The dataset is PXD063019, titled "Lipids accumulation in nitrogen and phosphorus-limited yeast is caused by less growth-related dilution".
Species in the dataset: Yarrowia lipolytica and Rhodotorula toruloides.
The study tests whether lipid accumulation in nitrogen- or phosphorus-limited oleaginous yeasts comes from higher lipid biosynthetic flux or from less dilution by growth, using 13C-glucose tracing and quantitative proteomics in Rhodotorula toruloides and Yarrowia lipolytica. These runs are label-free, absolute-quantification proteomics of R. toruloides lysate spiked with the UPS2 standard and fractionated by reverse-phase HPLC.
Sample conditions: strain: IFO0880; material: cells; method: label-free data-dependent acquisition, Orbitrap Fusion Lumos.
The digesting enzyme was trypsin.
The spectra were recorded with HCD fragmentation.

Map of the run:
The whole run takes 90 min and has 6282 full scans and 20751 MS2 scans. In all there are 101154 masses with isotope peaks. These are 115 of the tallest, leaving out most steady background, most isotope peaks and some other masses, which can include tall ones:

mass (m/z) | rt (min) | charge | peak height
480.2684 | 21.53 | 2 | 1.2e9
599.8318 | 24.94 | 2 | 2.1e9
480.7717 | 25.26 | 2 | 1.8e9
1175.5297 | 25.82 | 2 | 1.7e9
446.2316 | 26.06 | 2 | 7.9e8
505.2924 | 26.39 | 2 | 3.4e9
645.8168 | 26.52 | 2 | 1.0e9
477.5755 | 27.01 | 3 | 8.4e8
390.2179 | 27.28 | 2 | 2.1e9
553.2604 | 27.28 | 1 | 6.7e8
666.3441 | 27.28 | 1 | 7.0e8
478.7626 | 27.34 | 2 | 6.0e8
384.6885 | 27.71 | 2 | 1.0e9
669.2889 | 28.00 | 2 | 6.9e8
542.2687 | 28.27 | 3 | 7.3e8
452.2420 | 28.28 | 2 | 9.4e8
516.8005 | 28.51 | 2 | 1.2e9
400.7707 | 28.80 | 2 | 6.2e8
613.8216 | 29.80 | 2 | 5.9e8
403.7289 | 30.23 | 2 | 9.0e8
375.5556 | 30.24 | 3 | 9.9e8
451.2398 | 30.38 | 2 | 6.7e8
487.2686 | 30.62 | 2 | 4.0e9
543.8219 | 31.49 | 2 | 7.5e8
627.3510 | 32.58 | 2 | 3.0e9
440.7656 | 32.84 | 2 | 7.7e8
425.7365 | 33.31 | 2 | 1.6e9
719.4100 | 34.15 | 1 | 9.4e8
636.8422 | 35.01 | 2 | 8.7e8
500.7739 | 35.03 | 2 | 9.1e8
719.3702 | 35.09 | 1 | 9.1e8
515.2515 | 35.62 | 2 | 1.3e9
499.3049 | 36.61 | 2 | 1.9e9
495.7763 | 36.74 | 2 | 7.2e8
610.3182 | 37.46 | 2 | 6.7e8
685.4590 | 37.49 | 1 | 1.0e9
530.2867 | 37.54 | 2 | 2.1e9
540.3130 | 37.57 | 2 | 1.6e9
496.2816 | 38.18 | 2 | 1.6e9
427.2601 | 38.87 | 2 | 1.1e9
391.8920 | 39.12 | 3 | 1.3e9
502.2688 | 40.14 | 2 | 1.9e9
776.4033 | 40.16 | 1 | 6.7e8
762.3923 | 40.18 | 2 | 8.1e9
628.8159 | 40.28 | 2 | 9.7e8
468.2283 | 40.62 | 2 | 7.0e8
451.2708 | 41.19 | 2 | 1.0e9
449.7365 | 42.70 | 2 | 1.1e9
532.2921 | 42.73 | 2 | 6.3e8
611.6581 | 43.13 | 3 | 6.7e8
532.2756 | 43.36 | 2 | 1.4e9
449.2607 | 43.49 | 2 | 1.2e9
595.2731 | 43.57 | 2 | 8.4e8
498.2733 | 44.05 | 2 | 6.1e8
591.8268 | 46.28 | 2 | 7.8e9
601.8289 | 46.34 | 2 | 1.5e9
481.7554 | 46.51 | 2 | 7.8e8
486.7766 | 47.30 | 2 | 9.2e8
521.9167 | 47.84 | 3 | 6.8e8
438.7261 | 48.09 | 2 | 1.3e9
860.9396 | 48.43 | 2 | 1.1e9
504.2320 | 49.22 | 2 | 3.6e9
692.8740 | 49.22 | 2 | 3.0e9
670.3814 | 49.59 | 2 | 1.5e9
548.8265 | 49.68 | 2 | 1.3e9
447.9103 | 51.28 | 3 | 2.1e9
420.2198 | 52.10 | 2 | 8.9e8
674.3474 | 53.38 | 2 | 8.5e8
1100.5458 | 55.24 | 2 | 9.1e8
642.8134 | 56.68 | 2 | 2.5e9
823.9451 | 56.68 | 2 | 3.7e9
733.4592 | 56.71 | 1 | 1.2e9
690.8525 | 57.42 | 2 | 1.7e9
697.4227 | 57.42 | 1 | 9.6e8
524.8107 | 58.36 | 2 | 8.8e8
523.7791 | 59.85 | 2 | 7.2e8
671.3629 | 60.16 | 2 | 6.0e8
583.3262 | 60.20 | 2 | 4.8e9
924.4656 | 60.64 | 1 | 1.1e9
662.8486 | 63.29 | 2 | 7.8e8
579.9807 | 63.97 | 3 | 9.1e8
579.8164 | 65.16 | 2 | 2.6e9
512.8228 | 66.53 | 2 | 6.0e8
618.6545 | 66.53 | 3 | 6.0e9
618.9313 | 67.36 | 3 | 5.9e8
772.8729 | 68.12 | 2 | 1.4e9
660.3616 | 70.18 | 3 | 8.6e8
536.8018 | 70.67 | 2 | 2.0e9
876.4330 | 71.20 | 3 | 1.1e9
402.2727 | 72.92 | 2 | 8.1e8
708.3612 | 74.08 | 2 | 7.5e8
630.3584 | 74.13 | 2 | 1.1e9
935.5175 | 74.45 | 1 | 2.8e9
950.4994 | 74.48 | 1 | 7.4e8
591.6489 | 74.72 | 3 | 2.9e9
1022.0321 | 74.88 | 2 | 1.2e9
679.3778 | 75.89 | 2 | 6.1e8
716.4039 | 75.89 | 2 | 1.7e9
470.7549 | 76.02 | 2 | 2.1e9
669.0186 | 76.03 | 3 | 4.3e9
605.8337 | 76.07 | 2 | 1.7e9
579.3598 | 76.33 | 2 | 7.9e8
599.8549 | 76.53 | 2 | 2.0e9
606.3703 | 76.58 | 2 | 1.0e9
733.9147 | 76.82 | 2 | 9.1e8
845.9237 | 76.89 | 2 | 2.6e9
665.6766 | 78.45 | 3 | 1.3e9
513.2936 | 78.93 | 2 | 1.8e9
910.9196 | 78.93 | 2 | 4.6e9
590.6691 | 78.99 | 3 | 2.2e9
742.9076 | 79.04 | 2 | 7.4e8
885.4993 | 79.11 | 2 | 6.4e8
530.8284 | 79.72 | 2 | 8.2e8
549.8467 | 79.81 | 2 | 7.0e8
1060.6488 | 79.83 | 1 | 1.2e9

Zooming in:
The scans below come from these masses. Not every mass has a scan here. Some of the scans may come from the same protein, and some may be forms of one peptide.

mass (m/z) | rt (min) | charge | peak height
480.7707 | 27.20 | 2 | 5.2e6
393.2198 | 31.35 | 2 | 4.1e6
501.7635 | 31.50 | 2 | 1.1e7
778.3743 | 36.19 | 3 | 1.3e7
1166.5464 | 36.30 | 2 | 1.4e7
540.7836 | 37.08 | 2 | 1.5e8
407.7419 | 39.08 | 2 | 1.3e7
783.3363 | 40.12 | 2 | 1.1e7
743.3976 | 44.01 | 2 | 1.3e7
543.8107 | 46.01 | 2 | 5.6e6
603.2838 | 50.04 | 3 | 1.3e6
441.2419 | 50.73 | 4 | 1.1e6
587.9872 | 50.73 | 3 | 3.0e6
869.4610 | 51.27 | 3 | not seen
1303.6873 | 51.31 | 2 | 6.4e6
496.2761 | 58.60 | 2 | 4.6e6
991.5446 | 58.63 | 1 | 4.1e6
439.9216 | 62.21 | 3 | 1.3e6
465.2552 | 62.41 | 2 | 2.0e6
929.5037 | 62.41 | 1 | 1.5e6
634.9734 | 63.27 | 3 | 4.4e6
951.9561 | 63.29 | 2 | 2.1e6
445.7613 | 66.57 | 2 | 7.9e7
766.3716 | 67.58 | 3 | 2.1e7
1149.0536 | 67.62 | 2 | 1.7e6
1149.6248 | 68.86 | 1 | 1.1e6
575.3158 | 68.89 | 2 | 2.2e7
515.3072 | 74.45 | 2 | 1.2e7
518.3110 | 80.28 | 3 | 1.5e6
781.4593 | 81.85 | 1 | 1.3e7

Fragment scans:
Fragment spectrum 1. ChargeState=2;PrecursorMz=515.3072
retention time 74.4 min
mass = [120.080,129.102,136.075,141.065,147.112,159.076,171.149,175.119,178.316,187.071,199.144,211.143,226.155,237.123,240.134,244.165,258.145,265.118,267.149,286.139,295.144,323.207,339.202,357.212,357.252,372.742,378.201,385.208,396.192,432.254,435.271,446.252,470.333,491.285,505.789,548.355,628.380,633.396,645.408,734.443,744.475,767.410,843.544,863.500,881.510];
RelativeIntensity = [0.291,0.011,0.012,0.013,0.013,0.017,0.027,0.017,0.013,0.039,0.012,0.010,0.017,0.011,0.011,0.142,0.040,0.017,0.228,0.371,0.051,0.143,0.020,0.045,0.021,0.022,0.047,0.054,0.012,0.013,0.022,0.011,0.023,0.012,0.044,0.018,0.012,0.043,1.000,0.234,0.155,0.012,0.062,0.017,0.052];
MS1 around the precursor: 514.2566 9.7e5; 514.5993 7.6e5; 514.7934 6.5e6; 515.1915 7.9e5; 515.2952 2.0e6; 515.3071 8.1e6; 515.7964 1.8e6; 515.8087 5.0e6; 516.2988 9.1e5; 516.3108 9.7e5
Labelled peaks:
ion	m/z
y1	175.119
y3	435.271
y4	548.355
y5	645.408
y5(2+)	323.207
y6	744.475
y6(2+)	372.742
y7	843.544
b2	187.071
b3	286.139
b4	385.208
y5-NH3	628.380
a2	159.076
a3	258.145
a4	357.212
internal VV-CO	171.149
internal VV	199.144
internal PL	211.143
immonium F	120.080
Sequence: ADVVPLFIR (confidence 0.99)
From: Armadillo-type fold (AAT19DRAFT_16480, A0A2T0A3L8)

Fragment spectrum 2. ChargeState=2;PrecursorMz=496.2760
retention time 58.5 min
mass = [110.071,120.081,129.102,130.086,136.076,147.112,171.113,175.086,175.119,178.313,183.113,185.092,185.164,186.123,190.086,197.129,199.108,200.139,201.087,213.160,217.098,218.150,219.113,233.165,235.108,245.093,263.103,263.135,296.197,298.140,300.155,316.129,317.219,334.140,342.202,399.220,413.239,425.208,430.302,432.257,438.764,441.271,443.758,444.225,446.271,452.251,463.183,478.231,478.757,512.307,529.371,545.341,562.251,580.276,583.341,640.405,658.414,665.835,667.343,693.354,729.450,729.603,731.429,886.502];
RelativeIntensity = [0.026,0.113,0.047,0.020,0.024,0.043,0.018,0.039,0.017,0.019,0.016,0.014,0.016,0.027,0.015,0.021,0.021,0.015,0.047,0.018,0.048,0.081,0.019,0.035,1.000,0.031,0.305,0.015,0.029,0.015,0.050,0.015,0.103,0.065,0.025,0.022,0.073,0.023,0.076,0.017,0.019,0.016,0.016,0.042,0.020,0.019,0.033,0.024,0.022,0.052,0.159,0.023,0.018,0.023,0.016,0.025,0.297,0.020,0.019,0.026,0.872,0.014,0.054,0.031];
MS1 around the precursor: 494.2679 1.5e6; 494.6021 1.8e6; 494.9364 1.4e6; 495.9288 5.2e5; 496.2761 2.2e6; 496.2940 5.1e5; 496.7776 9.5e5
Labelled peaks:
ion	m/z
y1	147.112
y2	218.150
y3	317.219
y4	430.302
y5	529.371
y6	658.414
y7	729.450
y8(2+)	438.764
b2	263.103
b3	334.140
b4	463.183
b5	562.251
y1-H2O	129.102
y1-NH3	130.086
y2-H2O	200.139
y6-H2O	640.405
b2-H2O	245.093
b3-H2O	316.129
a2	235.108
internal VA	171.113
internal VI-CO	185.164
internal AE	201.087
internal VI	213.160
internal FA	219.113
internal AEV	300.155
internal EVI	342.202
internal AEVI	413.239
internal EVIV	441.271
immonium F	120.081
Sequence: DFAEVIVAK (confidence 0.99)
From: Acyl-CoA N-acyltransferase (FGENESH: predicted gene_3.40, A0A0K3CA32)

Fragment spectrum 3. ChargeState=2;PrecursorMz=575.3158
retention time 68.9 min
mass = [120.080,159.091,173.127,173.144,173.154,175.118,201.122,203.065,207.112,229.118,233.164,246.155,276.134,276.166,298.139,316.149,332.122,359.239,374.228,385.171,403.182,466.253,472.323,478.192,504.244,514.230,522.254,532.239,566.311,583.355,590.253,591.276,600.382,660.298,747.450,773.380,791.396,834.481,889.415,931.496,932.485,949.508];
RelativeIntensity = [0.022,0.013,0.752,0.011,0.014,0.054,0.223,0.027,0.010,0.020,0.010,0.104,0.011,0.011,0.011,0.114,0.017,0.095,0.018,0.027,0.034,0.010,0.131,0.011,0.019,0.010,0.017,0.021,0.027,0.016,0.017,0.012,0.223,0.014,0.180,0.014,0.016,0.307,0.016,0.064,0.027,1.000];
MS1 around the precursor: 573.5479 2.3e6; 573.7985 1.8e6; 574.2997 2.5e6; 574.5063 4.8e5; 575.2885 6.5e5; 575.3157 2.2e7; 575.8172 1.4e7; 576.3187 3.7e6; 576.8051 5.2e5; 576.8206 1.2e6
Labelled peaks:
ion	m/z
y1	175.118
y2	246.155
y3	359.239
y4	472.323
y5	600.382
y6	747.450
y6(2+)	374.228
y7	834.481
y8	949.508
b2	201.122
b3	316.149
b4	403.182
b7	791.396
y5-NH3	583.355
y8-H2O	931.496
y8-NH3	932.485
y8-H2O(2+)	466.253
b3-H2O	298.139
b4-H2O	385.171
b5-H2O	532.239
b6-H2O	660.298
b7-H2O	773.380
a2	173.127
p-H2O(2+)	566.311
internal DS	203.065
internal LD	229.118
internal FQ	276.134
internal DSFQ	478.192
immonium F	120.080
Sequence: SLDSFQLLAR (confidence 0.99)
From: Armadillo-type fold (AAT19DRAFT_16480, A0A2T0A3L8)

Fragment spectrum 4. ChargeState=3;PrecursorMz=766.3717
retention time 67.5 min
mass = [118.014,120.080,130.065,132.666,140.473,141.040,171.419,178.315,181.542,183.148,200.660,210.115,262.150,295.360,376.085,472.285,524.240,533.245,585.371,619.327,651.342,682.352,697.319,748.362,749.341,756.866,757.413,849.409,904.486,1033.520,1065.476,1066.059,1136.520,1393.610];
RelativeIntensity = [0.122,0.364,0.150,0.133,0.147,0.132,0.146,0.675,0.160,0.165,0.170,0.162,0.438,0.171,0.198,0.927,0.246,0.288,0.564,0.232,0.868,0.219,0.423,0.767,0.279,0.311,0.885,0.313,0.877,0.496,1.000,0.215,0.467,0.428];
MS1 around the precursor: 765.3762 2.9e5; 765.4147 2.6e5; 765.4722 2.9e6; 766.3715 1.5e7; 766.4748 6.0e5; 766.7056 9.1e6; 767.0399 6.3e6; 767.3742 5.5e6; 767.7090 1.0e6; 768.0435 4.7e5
Labelled peaks:
ion	m/z
y2	262.150
y4	472.285
y5	585.371
y7	757.413
y8	904.486
y9	1033.520
b5	619.327
b6	748.362
b7	849.409
b9	1065.476
b9(2+)	533.245
b10	1136.520
b12	1393.610
b12(2+)	697.319
b2-NH3(2+)	120.080
b9-H2O(2+)	524.240
Sequence: RVDTFETTDAQEFGDLPLSR (confidence 0.99)
From: ATP-dependent RNA helicase (FGENESH: predicted gene_1.321, A0A0K3C7L1)

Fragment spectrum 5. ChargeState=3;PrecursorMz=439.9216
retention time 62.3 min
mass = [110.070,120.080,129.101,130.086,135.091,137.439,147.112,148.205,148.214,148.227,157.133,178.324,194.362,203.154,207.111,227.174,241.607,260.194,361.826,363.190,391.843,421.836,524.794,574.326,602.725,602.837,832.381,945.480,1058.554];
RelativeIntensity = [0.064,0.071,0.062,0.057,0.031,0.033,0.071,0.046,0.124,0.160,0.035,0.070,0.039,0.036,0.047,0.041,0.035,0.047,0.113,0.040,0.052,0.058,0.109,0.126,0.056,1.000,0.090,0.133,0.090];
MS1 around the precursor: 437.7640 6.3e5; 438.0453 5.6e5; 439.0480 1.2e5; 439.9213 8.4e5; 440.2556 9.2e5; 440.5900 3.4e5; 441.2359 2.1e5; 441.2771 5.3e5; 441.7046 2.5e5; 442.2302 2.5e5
Labelled peaks:
ion	m/z
y1	147.112
y2	260.194
y8(2+)	524.794
y9(2+)	574.326
y10(2+)	602.837
b8	945.480
b9	1058.554
y1-H2O	129.101
y1-NH3	130.086
internal LL	227.174
immonium F	120.080
Sequence: LGVNRFEELLK (confidence 0.95)
From: 3' exoribonuclease family, domain 1-domain containing protein (FGENESH: predicted gene_13.273, A0A0K3CPF4)

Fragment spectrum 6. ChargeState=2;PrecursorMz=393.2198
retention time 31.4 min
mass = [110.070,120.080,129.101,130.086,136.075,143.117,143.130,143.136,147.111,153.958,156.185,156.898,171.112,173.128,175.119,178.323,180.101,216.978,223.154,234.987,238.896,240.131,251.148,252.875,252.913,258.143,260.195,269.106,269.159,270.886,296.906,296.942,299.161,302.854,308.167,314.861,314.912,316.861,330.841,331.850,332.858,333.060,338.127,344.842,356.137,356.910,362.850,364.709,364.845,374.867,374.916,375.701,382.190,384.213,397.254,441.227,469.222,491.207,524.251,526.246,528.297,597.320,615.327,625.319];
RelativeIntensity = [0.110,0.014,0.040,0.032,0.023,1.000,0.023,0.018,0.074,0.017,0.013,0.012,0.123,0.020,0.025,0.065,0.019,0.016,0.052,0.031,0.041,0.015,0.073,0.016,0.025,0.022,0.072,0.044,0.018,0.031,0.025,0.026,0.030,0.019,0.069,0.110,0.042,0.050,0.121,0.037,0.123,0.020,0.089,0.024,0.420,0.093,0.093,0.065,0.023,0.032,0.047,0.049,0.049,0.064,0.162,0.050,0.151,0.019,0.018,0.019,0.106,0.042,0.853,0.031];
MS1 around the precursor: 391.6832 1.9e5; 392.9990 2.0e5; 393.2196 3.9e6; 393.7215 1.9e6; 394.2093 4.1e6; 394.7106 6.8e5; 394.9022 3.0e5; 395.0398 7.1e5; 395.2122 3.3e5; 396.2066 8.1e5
Labelled peaks: -
Sequence: no peptide assigned

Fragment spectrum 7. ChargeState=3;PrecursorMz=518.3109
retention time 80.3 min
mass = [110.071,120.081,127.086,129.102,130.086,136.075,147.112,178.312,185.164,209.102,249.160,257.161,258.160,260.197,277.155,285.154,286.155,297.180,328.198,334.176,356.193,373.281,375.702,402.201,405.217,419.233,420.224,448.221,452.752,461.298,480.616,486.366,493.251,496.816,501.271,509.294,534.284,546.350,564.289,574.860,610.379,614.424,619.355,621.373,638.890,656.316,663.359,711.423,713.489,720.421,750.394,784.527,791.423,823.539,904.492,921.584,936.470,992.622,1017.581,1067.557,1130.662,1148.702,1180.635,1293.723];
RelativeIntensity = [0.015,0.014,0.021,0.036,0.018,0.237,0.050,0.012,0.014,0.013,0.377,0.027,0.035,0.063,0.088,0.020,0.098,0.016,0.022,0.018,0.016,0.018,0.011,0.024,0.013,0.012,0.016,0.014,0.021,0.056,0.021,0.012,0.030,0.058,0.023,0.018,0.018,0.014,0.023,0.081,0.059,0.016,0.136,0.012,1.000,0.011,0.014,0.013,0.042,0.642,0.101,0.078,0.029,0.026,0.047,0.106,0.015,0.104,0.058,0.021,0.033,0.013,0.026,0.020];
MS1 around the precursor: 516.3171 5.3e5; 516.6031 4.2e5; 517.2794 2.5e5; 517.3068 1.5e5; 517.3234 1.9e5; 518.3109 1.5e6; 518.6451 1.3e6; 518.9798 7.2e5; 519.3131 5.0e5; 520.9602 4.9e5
Labelled peaks:
ion	m/z
y1	147.112
y2	260.197
y3	373.281
y4	486.366
y5	614.424
y6	713.489
y7	784.527
y8	921.584
y8(2+)	461.298
y9	992.622
y9(2+)	496.816
y10(2+)	546.350
y11	1148.702
y11(2+)	574.860
y12(2+)	610.379
y13(2+)	638.890
y14(2+)	720.421
y14(3+)	480.616
b2	277.155
b3	334.176
b4	405.217
b11	1067.557
b11(2+)	534.284
b12	1180.635
b13	1293.723
y1-H2O	129.102
y1-NH3	130.086
a2	249.160
internal AH	209.102
internal GAGV	285.154
immonium H	110.071
immonium Y	136.075
Sequence: IYGAGVAHAVQLLLK (confidence 0.99)
From: Mitochondrial DNA polymerase catalytic subunit (FGENESH: predicted gene_3.248, A0A0K3CFF8)

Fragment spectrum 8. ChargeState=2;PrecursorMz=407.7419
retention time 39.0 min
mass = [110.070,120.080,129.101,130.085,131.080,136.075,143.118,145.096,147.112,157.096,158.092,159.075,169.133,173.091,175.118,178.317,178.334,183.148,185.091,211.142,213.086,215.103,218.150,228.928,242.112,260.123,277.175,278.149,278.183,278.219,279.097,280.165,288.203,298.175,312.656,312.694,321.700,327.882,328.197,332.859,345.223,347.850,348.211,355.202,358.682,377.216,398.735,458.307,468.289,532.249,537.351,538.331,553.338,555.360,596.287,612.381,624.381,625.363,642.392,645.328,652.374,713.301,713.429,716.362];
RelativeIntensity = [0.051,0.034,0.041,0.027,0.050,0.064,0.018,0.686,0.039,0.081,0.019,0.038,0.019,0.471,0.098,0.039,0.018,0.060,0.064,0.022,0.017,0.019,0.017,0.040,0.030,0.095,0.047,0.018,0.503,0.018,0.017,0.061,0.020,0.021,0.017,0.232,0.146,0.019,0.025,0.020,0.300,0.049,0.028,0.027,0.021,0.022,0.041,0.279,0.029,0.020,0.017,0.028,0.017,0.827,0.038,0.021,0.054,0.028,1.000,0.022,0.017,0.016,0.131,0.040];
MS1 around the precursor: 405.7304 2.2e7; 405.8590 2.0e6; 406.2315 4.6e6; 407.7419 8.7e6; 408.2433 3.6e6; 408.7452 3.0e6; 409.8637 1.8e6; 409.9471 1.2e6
Labelled peaks:
ion	m/z
y1	175.118
y2	288.203
y4	458.307
y5	555.360
y5(2+)	278.183
y6	642.392
y6(2+)	321.700
y7	713.429
b2	173.091
b3	260.123
y1-NH3	158.092
y5-NH3	538.331
y6-H2O	624.381
y6-NH3	625.363
y6-H2O(2+)	312.694
y7-H2O(2+)	348.211
b3-H2O	242.112
a2	145.096
p-H2O(2+)	398.735
internal AS-CO	131.080
internal SP-CO	157.096
internal AS	159.075
internal SP	185.091
Sequence: TASPAVIR (confidence 0.99)
From: Mitochondrial DNA polymerase catalytic subunit (FGENESH: predicted gene_3.248, A0A0K3CFF8)

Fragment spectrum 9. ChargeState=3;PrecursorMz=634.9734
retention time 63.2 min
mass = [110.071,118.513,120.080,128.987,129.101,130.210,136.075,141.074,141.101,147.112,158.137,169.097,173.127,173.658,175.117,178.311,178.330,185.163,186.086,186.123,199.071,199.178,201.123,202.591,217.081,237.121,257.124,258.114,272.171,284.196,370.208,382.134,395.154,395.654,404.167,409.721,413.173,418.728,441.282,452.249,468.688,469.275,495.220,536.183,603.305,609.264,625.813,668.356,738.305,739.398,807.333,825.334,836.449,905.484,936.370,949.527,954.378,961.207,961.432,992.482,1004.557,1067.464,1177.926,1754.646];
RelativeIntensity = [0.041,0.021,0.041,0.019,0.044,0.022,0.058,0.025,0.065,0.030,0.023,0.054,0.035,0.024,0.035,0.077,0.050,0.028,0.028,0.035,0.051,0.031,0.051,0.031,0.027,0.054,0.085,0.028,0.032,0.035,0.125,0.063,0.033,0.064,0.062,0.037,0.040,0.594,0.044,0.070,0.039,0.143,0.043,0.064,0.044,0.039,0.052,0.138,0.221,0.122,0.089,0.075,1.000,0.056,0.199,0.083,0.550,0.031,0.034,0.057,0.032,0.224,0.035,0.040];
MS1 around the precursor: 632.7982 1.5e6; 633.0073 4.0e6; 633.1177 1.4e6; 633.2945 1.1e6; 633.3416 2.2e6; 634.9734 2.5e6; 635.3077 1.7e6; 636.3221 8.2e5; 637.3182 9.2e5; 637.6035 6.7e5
Labelled peaks:
ion	m/z
y1	147.112
y6	668.356
y7	739.398
y7(2+)	370.208
y8	836.449
y8(2+)	418.728
y9	949.527
b3	382.134
b4	495.220
b5	609.264
b6	738.305
b7	825.334
b7(2+)	413.173
b8	954.378
b9	1067.464
y1-H2O	129.101
y8-H2O(2+)	409.721
b7-H2O	807.333
b7-H2O(2+)	404.167
b8-H2O	936.370
b8-H2O(2+)	468.688
internal PA-CO	141.101
internal PA	169.097
internal LS-CO	173.127
internal ES-H2O	199.071
internal LS	201.123
internal ES	217.081
immonium H	110.071
immonium F	120.080
Sequence: DHELNESELPASSFLSK (confidence 0.99)
From: ATP-dependent RNA helicase (FGENESH: predicted gene_1.321, A0A0K3C7L1)

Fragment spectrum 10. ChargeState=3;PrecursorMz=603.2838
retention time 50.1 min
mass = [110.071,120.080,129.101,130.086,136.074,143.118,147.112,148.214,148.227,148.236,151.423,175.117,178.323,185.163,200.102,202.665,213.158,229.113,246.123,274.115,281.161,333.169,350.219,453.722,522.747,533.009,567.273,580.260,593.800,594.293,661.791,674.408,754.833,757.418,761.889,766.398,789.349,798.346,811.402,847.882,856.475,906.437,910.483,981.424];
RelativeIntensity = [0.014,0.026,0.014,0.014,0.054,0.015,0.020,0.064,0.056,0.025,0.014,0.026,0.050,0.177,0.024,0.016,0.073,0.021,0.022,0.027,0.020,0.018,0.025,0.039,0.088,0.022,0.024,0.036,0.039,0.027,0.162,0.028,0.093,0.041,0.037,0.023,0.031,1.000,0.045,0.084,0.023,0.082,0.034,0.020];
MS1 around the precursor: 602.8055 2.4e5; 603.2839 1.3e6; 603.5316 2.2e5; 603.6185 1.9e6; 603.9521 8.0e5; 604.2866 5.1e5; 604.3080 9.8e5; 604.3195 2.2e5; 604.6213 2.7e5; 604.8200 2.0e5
Labelled peaks:
ion	m/z
y1	175.117
y8(2+)	522.747
y9(2+)	580.260
y10(2+)	661.791
y11(2+)	754.833
y12(2+)	798.346
y13(2+)	847.882
b2	213.158
y12-H2O(2+)	789.349
a2	185.163
immonium Y	136.074
Sequence: LVSWYDNEYGYSRR (confidence 0.99)
From: Glyceraldehyde-3-phosphate dehydrogenase (FGENESH: predicted gene_13.158, A0A0K3CP51)

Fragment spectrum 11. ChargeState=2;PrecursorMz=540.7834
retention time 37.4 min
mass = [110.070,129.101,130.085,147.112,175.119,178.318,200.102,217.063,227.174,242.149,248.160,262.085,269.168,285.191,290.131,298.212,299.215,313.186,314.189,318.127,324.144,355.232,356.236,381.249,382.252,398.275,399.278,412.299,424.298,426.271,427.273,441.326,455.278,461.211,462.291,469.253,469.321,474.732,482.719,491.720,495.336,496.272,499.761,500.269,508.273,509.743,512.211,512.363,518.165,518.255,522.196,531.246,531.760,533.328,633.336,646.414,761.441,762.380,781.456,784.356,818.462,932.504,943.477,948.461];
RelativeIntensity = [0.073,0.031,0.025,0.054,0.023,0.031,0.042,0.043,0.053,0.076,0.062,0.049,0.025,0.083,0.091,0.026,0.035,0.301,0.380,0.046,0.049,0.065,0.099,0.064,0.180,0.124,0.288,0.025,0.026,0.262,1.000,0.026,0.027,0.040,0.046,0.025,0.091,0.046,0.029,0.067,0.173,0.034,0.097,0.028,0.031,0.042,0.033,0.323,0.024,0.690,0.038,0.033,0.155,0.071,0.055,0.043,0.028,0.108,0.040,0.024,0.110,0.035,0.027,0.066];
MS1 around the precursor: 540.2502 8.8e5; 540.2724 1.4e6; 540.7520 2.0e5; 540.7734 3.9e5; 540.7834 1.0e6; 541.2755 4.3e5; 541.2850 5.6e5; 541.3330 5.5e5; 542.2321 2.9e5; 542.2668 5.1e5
Labelled peaks: -
Sequence: not identified
Some peaks fit a peptide that may have been co-isolated: M(+15.99)NGDLATLTK [z=2] - y1 147.112, y2 248.160, b2 262.085, y4 462.291, y5 533.328, y6 646.414, y7 761.441, y8 818.462, y9 932.504

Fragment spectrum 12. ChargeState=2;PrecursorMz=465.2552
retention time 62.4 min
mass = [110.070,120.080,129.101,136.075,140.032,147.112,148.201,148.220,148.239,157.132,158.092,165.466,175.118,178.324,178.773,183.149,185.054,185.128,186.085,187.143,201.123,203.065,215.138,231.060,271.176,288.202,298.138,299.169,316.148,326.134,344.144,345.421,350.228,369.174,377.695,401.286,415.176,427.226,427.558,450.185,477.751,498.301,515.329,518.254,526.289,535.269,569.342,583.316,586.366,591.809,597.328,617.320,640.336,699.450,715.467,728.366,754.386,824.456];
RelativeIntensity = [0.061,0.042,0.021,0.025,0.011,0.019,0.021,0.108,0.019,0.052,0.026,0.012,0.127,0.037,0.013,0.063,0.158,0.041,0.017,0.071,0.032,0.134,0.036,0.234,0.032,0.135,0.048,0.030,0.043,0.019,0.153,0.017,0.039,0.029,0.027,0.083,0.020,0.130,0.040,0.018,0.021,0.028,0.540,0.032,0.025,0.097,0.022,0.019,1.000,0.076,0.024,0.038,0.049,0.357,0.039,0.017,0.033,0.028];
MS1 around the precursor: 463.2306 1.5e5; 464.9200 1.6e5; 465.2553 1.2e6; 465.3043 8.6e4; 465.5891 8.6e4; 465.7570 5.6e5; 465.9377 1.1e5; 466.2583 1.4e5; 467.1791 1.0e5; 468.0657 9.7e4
Labelled peaks:
ion	m/z
y1	175.118
y2	288.202
y3	401.286
y4	515.329
y5	586.366
y6	699.450
y6(2+)	350.228
b2	231.060
b3	344.144
y1-NH3	158.092
y2-NH3	271.176
y4-NH3	498.301
y5-NH3	569.342
b3-H2O	326.134
a2	203.065
a3	316.148
internal LA-CO	157.132
internal LA	185.128
internal AN	186.085
internal LAN	299.169
Sequence: DDLANILR (confidence 0.99)
From: RNA-binding protein 25 (AAT19DRAFT_9120, A0A2T0AJ86)

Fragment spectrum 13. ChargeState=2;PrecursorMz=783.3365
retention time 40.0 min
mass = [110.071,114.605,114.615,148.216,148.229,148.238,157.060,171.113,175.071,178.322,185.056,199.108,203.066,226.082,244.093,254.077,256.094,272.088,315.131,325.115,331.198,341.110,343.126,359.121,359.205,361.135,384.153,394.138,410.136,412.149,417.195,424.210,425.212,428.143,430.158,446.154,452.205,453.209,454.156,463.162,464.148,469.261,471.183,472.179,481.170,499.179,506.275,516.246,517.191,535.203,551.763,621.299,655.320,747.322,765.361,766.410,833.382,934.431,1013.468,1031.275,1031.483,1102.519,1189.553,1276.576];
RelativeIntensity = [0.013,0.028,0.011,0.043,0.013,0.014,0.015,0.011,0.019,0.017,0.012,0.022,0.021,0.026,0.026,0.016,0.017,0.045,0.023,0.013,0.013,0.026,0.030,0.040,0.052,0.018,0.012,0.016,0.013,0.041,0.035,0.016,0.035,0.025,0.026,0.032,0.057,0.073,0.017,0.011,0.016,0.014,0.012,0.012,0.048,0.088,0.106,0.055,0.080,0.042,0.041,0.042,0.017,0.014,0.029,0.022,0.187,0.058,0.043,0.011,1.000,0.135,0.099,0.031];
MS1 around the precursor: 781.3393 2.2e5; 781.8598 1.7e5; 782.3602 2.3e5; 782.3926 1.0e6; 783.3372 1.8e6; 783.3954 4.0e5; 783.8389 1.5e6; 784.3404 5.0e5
Labelled peaks:
ion	m/z
y3	359.205
y4	506.275
y5	621.299
y7	833.382
y7(2+)	417.195
y8	934.431
y9	1031.483
y9(2+)	516.246
y10	1102.519
y10(2+)	551.763
y11	1189.553
y12	1276.576
b2	203.066
b6	535.203
y9-H2O	1013.468
b2-H2O	185.056
b3-H2O	272.088
b4-H2O	359.121
b5-H2O	446.154
b6-H2O	517.191
a2	175.071
internal PT-CO	171.113
internal PT	199.108
Sequence: DSSSSAPTPDDFPSR (confidence 0.99)
From: Mitochondrial DNA polymerase catalytic subunit (FGENESH: predicted gene_3.248, A0A0K3CFF8)

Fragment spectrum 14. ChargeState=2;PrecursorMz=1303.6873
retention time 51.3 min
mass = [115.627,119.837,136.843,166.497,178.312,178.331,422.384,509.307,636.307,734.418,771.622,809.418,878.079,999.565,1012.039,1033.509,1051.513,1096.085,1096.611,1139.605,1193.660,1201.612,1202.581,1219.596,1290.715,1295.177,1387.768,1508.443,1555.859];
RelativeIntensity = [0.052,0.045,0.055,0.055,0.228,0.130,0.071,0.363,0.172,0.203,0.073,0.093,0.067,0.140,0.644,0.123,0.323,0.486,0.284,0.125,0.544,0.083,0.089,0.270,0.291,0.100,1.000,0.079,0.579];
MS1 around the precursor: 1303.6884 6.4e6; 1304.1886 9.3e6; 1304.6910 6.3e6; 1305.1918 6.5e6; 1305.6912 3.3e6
Labelled peaks:
ion	m/z
y5	509.307
y8	734.418
y11	999.565
y12	1096.611
y13	1193.660
y14	1290.715
y15	1387.768
y17	1555.859
y23(2+)	1012.039
y25(2+)	1096.085
y26(2+)	1139.605
b10	809.418
b13	1051.513
b15	1219.596
b13-H2O	1033.509
b15-NH3	1202.581
p-NH3(2+)	1295.177
Sequence: SAVASPAPGANGAPAPPPPPPAPGAPPAPK (confidence 0.90)
From: Actin cytoskeleton-regulatory complex protein PAN1 (FGENESH: predicted gene_11.110, A0A0K3CLC6)

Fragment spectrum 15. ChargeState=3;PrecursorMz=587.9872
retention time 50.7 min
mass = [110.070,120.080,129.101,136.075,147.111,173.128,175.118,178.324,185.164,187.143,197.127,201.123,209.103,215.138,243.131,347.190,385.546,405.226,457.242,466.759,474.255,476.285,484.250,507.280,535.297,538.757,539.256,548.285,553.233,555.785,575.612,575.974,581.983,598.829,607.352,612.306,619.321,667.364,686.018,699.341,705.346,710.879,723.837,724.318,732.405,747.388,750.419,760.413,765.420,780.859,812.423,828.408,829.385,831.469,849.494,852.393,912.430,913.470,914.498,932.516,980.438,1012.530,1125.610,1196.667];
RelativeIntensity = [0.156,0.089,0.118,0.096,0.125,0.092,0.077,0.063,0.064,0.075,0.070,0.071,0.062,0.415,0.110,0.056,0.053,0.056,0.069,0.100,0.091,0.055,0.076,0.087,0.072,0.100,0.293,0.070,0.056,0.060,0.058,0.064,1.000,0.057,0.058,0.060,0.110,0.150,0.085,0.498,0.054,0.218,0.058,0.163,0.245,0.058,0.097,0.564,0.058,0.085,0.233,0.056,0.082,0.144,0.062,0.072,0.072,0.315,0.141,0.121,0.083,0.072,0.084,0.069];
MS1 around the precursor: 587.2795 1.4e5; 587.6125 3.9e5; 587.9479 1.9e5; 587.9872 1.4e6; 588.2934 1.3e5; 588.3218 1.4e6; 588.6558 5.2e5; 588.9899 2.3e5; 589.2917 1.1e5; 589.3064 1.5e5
Labelled peaks:
ion	m/z
y1	147.111
y3	347.190
y4	484.250
y5	612.306
y6	699.341
y7	812.423
y8	913.470
y8(2+)	457.242
y9	1012.530
y10	1125.610
y11	1196.667
y11(2+)	598.829
y12(2+)	667.364
y13(2+)	710.879
y13(3+)	474.255
y14(2+)	760.413
y14(3+)	507.280
b2	243.131
b7	750.419
b8	849.494
y1-H2O	129.101
b5-H2O	548.285
b6-H2O	619.321
b7-H2O	732.405
b8-H2O	831.469
b9-H2O	932.516
b9-H2O(2+)	466.759
a2	215.138
p-H2O(3+)	581.983
internal VT-CO	173.128
internal VT	201.123
internal HA	209.103
immonium H	110.070
Sequence: EIVSHALVTLSQHAEK (confidence 0.99)
From: Armadillo-type fold (AAT19DRAFT_16480, A0A2T0A3L8)

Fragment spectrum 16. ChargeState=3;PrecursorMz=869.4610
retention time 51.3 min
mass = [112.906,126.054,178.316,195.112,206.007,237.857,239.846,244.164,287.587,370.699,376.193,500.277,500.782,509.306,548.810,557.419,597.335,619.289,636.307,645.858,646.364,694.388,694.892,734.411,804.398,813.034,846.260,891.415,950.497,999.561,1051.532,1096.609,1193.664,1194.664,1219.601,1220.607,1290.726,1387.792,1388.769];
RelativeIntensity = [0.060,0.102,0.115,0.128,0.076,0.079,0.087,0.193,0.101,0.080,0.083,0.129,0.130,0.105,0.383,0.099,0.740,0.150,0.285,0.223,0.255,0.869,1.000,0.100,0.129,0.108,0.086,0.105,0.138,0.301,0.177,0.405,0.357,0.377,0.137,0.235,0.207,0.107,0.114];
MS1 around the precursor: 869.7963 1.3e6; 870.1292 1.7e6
The same neutral mass as scan 14, in a different charge state and at about the same time. The peaks in common include scan 14's b15, y5, y8, y11, y12, y13 and y14.
Labelled peaks:
ion	m/z
y2	244.164
y5	509.306
y8	734.411
y11	999.561
y11(2+)	500.277
y12	1096.609
y12(2+)	548.810
y13	1193.664
y13(2+)	597.335
y14	1290.726
y14(2+)	645.858
y15(2+)	694.388
b15	1219.601
internal PP	195.112
y11(2+) M+1	500.782
y14(2+) M+1	646.364
y15(2+) M+1	694.892
y13 M+1	1194.664
Sequence: SAVASPAPGANGAPAPPPPPPAPGAPPAPK (confidence 0.90)
From: Actin cytoskeleton-regulatory complex protein PAN1 (FGENESH: predicted gene_11.110, A0A0K3CLC6)

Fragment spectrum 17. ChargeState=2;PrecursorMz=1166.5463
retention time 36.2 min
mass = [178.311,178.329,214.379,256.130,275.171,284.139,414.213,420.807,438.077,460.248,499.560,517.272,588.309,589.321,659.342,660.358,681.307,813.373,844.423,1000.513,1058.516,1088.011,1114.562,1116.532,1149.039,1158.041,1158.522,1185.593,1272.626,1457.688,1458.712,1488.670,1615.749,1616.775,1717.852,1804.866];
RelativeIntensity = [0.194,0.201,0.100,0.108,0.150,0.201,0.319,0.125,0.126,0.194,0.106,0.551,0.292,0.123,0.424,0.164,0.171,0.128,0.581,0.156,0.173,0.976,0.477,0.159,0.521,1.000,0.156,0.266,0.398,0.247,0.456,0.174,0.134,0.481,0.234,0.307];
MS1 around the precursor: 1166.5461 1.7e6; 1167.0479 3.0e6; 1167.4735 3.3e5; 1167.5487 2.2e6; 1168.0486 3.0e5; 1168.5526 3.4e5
Labelled peaks:
ion	m/z
y2	275.171
y4	460.248
y5	517.272
y6	588.309
y7	659.342
y9	844.423
y11	1000.513
y13	1114.562
y14	1185.593
y15	1272.626
y17	1457.688
b3	256.130
b17	1488.670
p-NH3(2+)	1158.041
internal PW	284.139
Sequence: TGPWSSTGTGQSAGGGVGQAAGGQQK (confidence 0.99)
From: 3' exoribonuclease family, domain 1-domain containing protein (FGENESH: predicted gene_13.273, A0A0K3CPF4)

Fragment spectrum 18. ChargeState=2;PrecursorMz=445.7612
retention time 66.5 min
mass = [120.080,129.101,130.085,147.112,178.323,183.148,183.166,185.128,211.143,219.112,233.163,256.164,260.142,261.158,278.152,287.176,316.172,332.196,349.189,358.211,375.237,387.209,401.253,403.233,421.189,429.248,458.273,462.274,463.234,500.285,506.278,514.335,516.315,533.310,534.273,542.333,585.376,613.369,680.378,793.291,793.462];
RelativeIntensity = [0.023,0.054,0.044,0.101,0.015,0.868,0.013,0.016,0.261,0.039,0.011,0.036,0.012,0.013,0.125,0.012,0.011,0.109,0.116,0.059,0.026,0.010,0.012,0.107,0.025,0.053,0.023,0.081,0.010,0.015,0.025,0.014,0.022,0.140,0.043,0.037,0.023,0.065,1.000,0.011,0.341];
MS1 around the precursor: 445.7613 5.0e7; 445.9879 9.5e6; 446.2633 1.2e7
Labelled peaks:
ion	m/z
y1	147.112
y2	278.152
y3	349.189
y4	462.274
y5	533.310
y6	680.378
y7	793.462
b2	211.143
b3	358.211
b4	429.248
b5	542.333
b6	613.369
y1-H2O	129.101
y1-NH3	130.085
y2-H2O	260.142
a2	183.148
a4	401.253
a5	514.335
a6	585.376
internal AL	185.128
internal FA	219.112
internal IF-CO	233.163
internal ALA	256.164
internal IF	261.158
internal IFA	332.196
internal FALA	403.233
immonium F	120.080
Sequence: PIFALAMK (confidence 0.99)
From: Glycolipid transfer protein domain-containing protein (AAT19DRAFT_13578, A0A2T0ABY6)

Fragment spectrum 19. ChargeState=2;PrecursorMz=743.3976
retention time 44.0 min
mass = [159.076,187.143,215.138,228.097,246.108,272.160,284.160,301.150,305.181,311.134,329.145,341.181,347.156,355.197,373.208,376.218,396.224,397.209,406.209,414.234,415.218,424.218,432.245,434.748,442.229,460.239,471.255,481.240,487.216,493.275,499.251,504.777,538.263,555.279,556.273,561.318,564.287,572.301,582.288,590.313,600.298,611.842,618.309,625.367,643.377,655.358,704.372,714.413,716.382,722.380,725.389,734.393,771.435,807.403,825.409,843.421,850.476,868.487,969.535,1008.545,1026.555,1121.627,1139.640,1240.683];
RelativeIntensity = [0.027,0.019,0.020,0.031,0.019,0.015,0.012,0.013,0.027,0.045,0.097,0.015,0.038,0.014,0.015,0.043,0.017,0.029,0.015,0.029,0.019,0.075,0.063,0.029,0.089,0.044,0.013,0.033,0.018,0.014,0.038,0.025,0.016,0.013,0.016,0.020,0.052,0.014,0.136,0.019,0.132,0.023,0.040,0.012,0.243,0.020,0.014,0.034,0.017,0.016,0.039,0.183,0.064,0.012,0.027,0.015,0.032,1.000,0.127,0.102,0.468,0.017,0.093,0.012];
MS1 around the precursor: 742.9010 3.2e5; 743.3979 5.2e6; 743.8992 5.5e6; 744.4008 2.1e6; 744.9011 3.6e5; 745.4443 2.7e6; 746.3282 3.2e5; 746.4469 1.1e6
Labelled peaks:
ion	m/z
y3	305.181
y4	376.218
y7	643.377
y8	714.413
y9	771.435
y10	868.487
y10(2+)	434.748
y11	969.535
y12	1026.555
y13	1139.640
y14	1240.683
b2	159.076
b3	246.108
b4	347.156
b5	460.239
b7	618.309
b10	843.421
y7-H2O	625.367
y10-H2O	850.476
y12-H2O	1008.545
y12-H2O(2+)	504.777
y13-H2O	1121.627
y13-H2O(2+)	561.318
y14-H2O(2+)	611.842
y15-H2O(2+)	655.358
b3-H2O	228.097
b4-H2O	329.145
b5-H2O	442.229
b6-H2O	499.251
b7-H2O	600.298
b10-H2O	825.409
a5	432.245
a7	590.313
p-H2O(2+)	734.393
internal TL-CO	187.143
internal TL	215.138
internal TLG	272.160
internal TLGT	373.208
internal PGLAG	396.224
internal PGAPGL	493.275
Sequence: TGSTLGTPGAPGLAGTK (confidence 0.99)
From: Uncharacterized protein (FGENESH: predicted gene_5.256, A0A0K3CE81)

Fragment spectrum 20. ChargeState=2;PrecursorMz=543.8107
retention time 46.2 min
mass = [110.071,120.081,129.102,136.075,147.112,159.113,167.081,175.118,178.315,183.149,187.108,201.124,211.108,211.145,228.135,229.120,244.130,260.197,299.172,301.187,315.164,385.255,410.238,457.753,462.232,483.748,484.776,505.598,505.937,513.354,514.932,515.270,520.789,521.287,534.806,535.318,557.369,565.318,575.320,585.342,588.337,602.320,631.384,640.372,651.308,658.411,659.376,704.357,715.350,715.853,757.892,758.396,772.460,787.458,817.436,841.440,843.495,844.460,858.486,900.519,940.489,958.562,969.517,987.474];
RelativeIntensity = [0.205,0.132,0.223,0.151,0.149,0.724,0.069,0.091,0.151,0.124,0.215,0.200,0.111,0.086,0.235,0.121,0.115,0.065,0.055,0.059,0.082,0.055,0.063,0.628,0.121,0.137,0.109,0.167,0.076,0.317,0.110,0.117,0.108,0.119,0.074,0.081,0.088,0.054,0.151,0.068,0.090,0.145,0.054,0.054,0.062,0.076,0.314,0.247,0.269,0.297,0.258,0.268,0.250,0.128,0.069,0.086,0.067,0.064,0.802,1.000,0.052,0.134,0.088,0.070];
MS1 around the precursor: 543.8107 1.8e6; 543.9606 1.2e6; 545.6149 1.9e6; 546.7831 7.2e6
Labelled peaks:
ion	m/z
y1	147.112
y2	260.197
y5	588.337
y6	659.376
y7	772.460
y8	843.495
y9	900.519
b2	187.108
b3	244.130
b4	315.164
y1-H2O	129.102
b5-H2O	410.238
a2	159.113
p-H2O(2+)	534.806
Sequence: SVGALAEQAIK (confidence 0.98)
From: Armadillo-type fold (AAT19DRAFT_16480, A0A2T0A3L8)
Probably mixed in: VQAETPSLLK [z=2] - b2 228.135, b3 299.172, y5 557.369, y6 658.411, y7 787.458

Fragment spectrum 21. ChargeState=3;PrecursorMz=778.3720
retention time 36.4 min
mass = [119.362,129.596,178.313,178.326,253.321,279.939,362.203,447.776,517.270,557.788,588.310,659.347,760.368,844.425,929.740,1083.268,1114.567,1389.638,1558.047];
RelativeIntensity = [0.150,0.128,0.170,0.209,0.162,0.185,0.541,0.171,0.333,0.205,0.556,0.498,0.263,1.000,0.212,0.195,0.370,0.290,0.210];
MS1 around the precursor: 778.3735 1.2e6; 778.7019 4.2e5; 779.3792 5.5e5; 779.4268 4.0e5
Labelled peaks:
ion	m/z
y5	517.270
y6	588.310
y7	659.347
y9	844.425
y13	1114.567
y13(2+)	557.788
Sequence: TGPWSSTGTGQSAGGGVGQAAGGQQK at M+1 (confidence 0.60)
From: 3' exoribonuclease family, domain 1-domain containing protein (FGENESH: predicted gene_13.273, A0A0K3CPF4), if the peptide is right

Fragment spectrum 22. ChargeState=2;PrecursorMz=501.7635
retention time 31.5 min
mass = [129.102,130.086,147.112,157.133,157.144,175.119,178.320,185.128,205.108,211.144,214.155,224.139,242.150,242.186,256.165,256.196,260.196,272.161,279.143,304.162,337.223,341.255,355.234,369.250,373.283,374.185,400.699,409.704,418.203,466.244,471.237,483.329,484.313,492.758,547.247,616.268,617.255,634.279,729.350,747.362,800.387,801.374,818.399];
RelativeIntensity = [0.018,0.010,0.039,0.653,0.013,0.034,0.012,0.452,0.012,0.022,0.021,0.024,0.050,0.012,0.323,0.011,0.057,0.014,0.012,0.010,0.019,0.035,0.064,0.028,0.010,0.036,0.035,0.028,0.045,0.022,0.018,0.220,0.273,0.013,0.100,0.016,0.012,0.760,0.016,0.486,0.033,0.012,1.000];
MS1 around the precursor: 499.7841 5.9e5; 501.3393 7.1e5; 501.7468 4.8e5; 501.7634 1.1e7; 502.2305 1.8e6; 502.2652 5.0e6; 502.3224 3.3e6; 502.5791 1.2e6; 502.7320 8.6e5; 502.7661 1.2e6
Labelled peaks:
ion	m/z
y1	175.119
y2	304.162
y3	418.203
y4	547.247
y5	634.279
y6	747.362
y6(2+)	374.185
y7	818.399
y7(2+)	409.704
y8(2+)	466.244
b2	185.128
b3	256.165
b4	369.250
y5-H2O	616.268
y5-NH3	617.255
y6-H2O	729.350
y7-H2O	800.387
y7-NH3	801.374
y7-H2O(2+)	400.699
a2	157.133
a4	341.255
p-H2O(2+)	492.758
internal ALS	272.161
Sequence: ALALSENER (confidence 0.99)
From: Mitochondrial DNA polymerase catalytic subunit (FGENESH: predicted gene_3.248, A0A0K3CFF8)

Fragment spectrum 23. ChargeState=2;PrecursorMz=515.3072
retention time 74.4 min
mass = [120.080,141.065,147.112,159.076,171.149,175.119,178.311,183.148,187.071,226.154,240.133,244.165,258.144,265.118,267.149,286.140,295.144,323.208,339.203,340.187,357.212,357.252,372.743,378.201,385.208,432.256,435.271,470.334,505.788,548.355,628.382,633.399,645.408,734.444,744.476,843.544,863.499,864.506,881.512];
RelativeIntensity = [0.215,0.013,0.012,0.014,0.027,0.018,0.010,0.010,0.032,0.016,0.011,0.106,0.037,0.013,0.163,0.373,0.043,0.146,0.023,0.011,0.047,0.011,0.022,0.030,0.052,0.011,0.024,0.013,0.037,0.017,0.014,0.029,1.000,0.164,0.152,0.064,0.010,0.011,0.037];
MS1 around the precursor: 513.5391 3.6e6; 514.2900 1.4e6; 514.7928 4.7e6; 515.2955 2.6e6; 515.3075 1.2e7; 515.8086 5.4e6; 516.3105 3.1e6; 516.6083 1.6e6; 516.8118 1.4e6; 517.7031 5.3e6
The same precursor as scan 1 and at about the same time. Shared peaks include that scan's y1, y3, y4, y5, y5(2+), y6, y6(2+) and y7.
Labelled peaks:
ion	m/z
y1	175.119
y3	435.271
y4	548.355
y5	645.408
y5(2+)	323.208
y6	744.476
y6(2+)	372.743
y7	843.544
b2	187.071
b3	286.140
b4	385.208
y5-NH3	628.382
a2	159.076
a3	258.144
a4	357.212
immonium F	120.080
Sequence: ADVVPLFIR (confidence 0.99)
From: Armadillo-type fold (AAT19DRAFT_16480, A0A2T0A3L8)

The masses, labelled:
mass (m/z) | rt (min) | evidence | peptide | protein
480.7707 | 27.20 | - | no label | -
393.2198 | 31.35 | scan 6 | no label | -
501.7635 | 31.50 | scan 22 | ALALSENER | Mitochondrial DNA polymerase catalytic subunit (A0A0K3CFF8)
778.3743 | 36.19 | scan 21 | TGPWSSTGTGQSAGGGVGQAAGGQQK at M+1 (uncertain) | 3' exoribonuclease family, domain 1-domain containing protein (A0A0K3CPF4), if the peptide is right
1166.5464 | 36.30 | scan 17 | TGPWSSTGTGQSAGGGVGQAAGGQQK | 3' exoribonuclease family, domain 1-domain containing protein (A0A0K3CPF4)
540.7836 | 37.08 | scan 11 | no label | -
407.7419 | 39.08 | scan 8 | TASPAVIR | Mitochondrial DNA polymerase catalytic subunit (A0A0K3CFF8)
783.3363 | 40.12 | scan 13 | DSSSSAPTPDDFPSR | Mitochondrial DNA polymerase catalytic subunit (A0A0K3CFF8)
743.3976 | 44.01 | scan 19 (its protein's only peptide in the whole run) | TGSTLGTPGAPGLAGTK | Uncharacterized protein (A0A0K3CE81) (rests on one peptide)
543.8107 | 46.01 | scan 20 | SVGALAEQAIK | Armadillo-type fold (A0A2T0A3L8)
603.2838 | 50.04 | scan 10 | LVSWYDNEYGYSRR | Glyceraldehyde-3-phosphate dehydrogenase (A0A0K3CP51)
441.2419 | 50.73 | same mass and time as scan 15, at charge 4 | EIVSHALVTLSQHAEK | Armadillo-type fold (A0A2T0A3L8)
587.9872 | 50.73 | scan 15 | EIVSHALVTLSQHAEK | Armadillo-type fold (A0A2T0A3L8)
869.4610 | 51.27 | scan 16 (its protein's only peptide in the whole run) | SAVASPAPGANGAPAPPPPPPAPGAPPAPK | Actin cytoskeleton-regulatory complex protein PAN1 (A0A0K3CLC6) (rests on one peptide)
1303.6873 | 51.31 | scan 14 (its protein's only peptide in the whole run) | SAVASPAPGANGAPAPPPPPPAPGAPPAPK | Actin cytoskeleton-regulatory complex protein PAN1 (A0A0K3CLC6) (rests on one peptide)
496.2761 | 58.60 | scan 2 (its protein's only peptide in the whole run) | DFAEVIVAK | Acyl-CoA N-acyltransferase (A0A0K3CA32) (rests on one peptide)
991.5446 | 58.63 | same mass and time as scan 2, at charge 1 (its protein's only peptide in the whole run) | DFAEVIVAK | Acyl-CoA N-acyltransferase (A0A0K3CA32) (rests on one peptide)
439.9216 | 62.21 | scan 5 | LGVNRFEELLK | 3' exoribonuclease family, domain 1-domain containing protein (A0A0K3CPF4)
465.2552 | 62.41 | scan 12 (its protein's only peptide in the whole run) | DDLANILR | RNA-binding protein 25 (A0A2T0AJ86) (rests on one peptide)
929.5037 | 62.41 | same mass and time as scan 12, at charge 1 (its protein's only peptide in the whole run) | DDLANILR | RNA-binding protein 25 (A0A2T0AJ86) (rests on one peptide)
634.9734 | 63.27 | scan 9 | DHELNESELPASSFLSK | ATP-dependent RNA helicase (A0A0K3C7L1)
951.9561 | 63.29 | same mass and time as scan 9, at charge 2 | DHELNESELPASSFLSK | ATP-dependent RNA helicase (A0A0K3C7L1)
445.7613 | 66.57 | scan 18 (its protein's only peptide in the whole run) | PIFALAMK | Glycolipid transfer protein domain-containing protein (A0A2T0ABY6) (rests on one peptide)
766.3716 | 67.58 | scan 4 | RVDTFETTDAQEFGDLPLSR | ATP-dependent RNA helicase (A0A0K3C7L1)
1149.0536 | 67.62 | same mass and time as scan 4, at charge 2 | RVDTFETTDAQEFGDLPLSR | ATP-dependent RNA helicase (A0A0K3C7L1)
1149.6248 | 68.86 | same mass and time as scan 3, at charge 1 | SLDSFQLLAR | Armadillo-type fold (A0A2T0A3L8)
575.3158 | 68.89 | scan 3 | SLDSFQLLAR | Armadillo-type fold (A0A2T0A3L8)
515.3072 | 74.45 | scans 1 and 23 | ADVVPLFIR | Armadillo-type fold (A0A2T0A3L8)
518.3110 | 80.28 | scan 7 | IYGAGVAHAVQLLLK | Mitochondrial DNA polymerase catalytic subunit (A0A0K3CFF8)
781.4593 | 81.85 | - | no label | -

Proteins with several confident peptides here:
- Scans 1, 3, 15, 20 and 23: 4 peptides of Armadillo-type fold (AAT19DRAFT_16480, A0A2T0A3L8). These scans cover residues 458-473, 687-697, 1203-1211 and 2056-2065 of its 2843 residues.
- Scans 4 and 9: 2 peptides of ATP-dependent RNA helicase (FGENESH: predicted gene_1.321, A0A0K3C7L1). These scans cover residues 37-56 and 633-649 of its 822 residues.
- Scans 5 and 17: 2 peptides of 3' exoribonuclease family, domain 1-domain containing protein (FGENESH: predicted gene_13.273, A0A0K3CPF4). These scans cover residues 78-103 and 284-294 of its 346 residues. Scan 21 may belong here too.
- Scans 7, 8, 13 and 22: 4 peptides of Mitochondrial DNA polymerase catalytic subunit (FGENESH: predicted gene_3.248, A0A0K3CFF8). These scans cover residues 309-323, 809-817, 1160-1174 and 1440-1447 of its 1522 residues.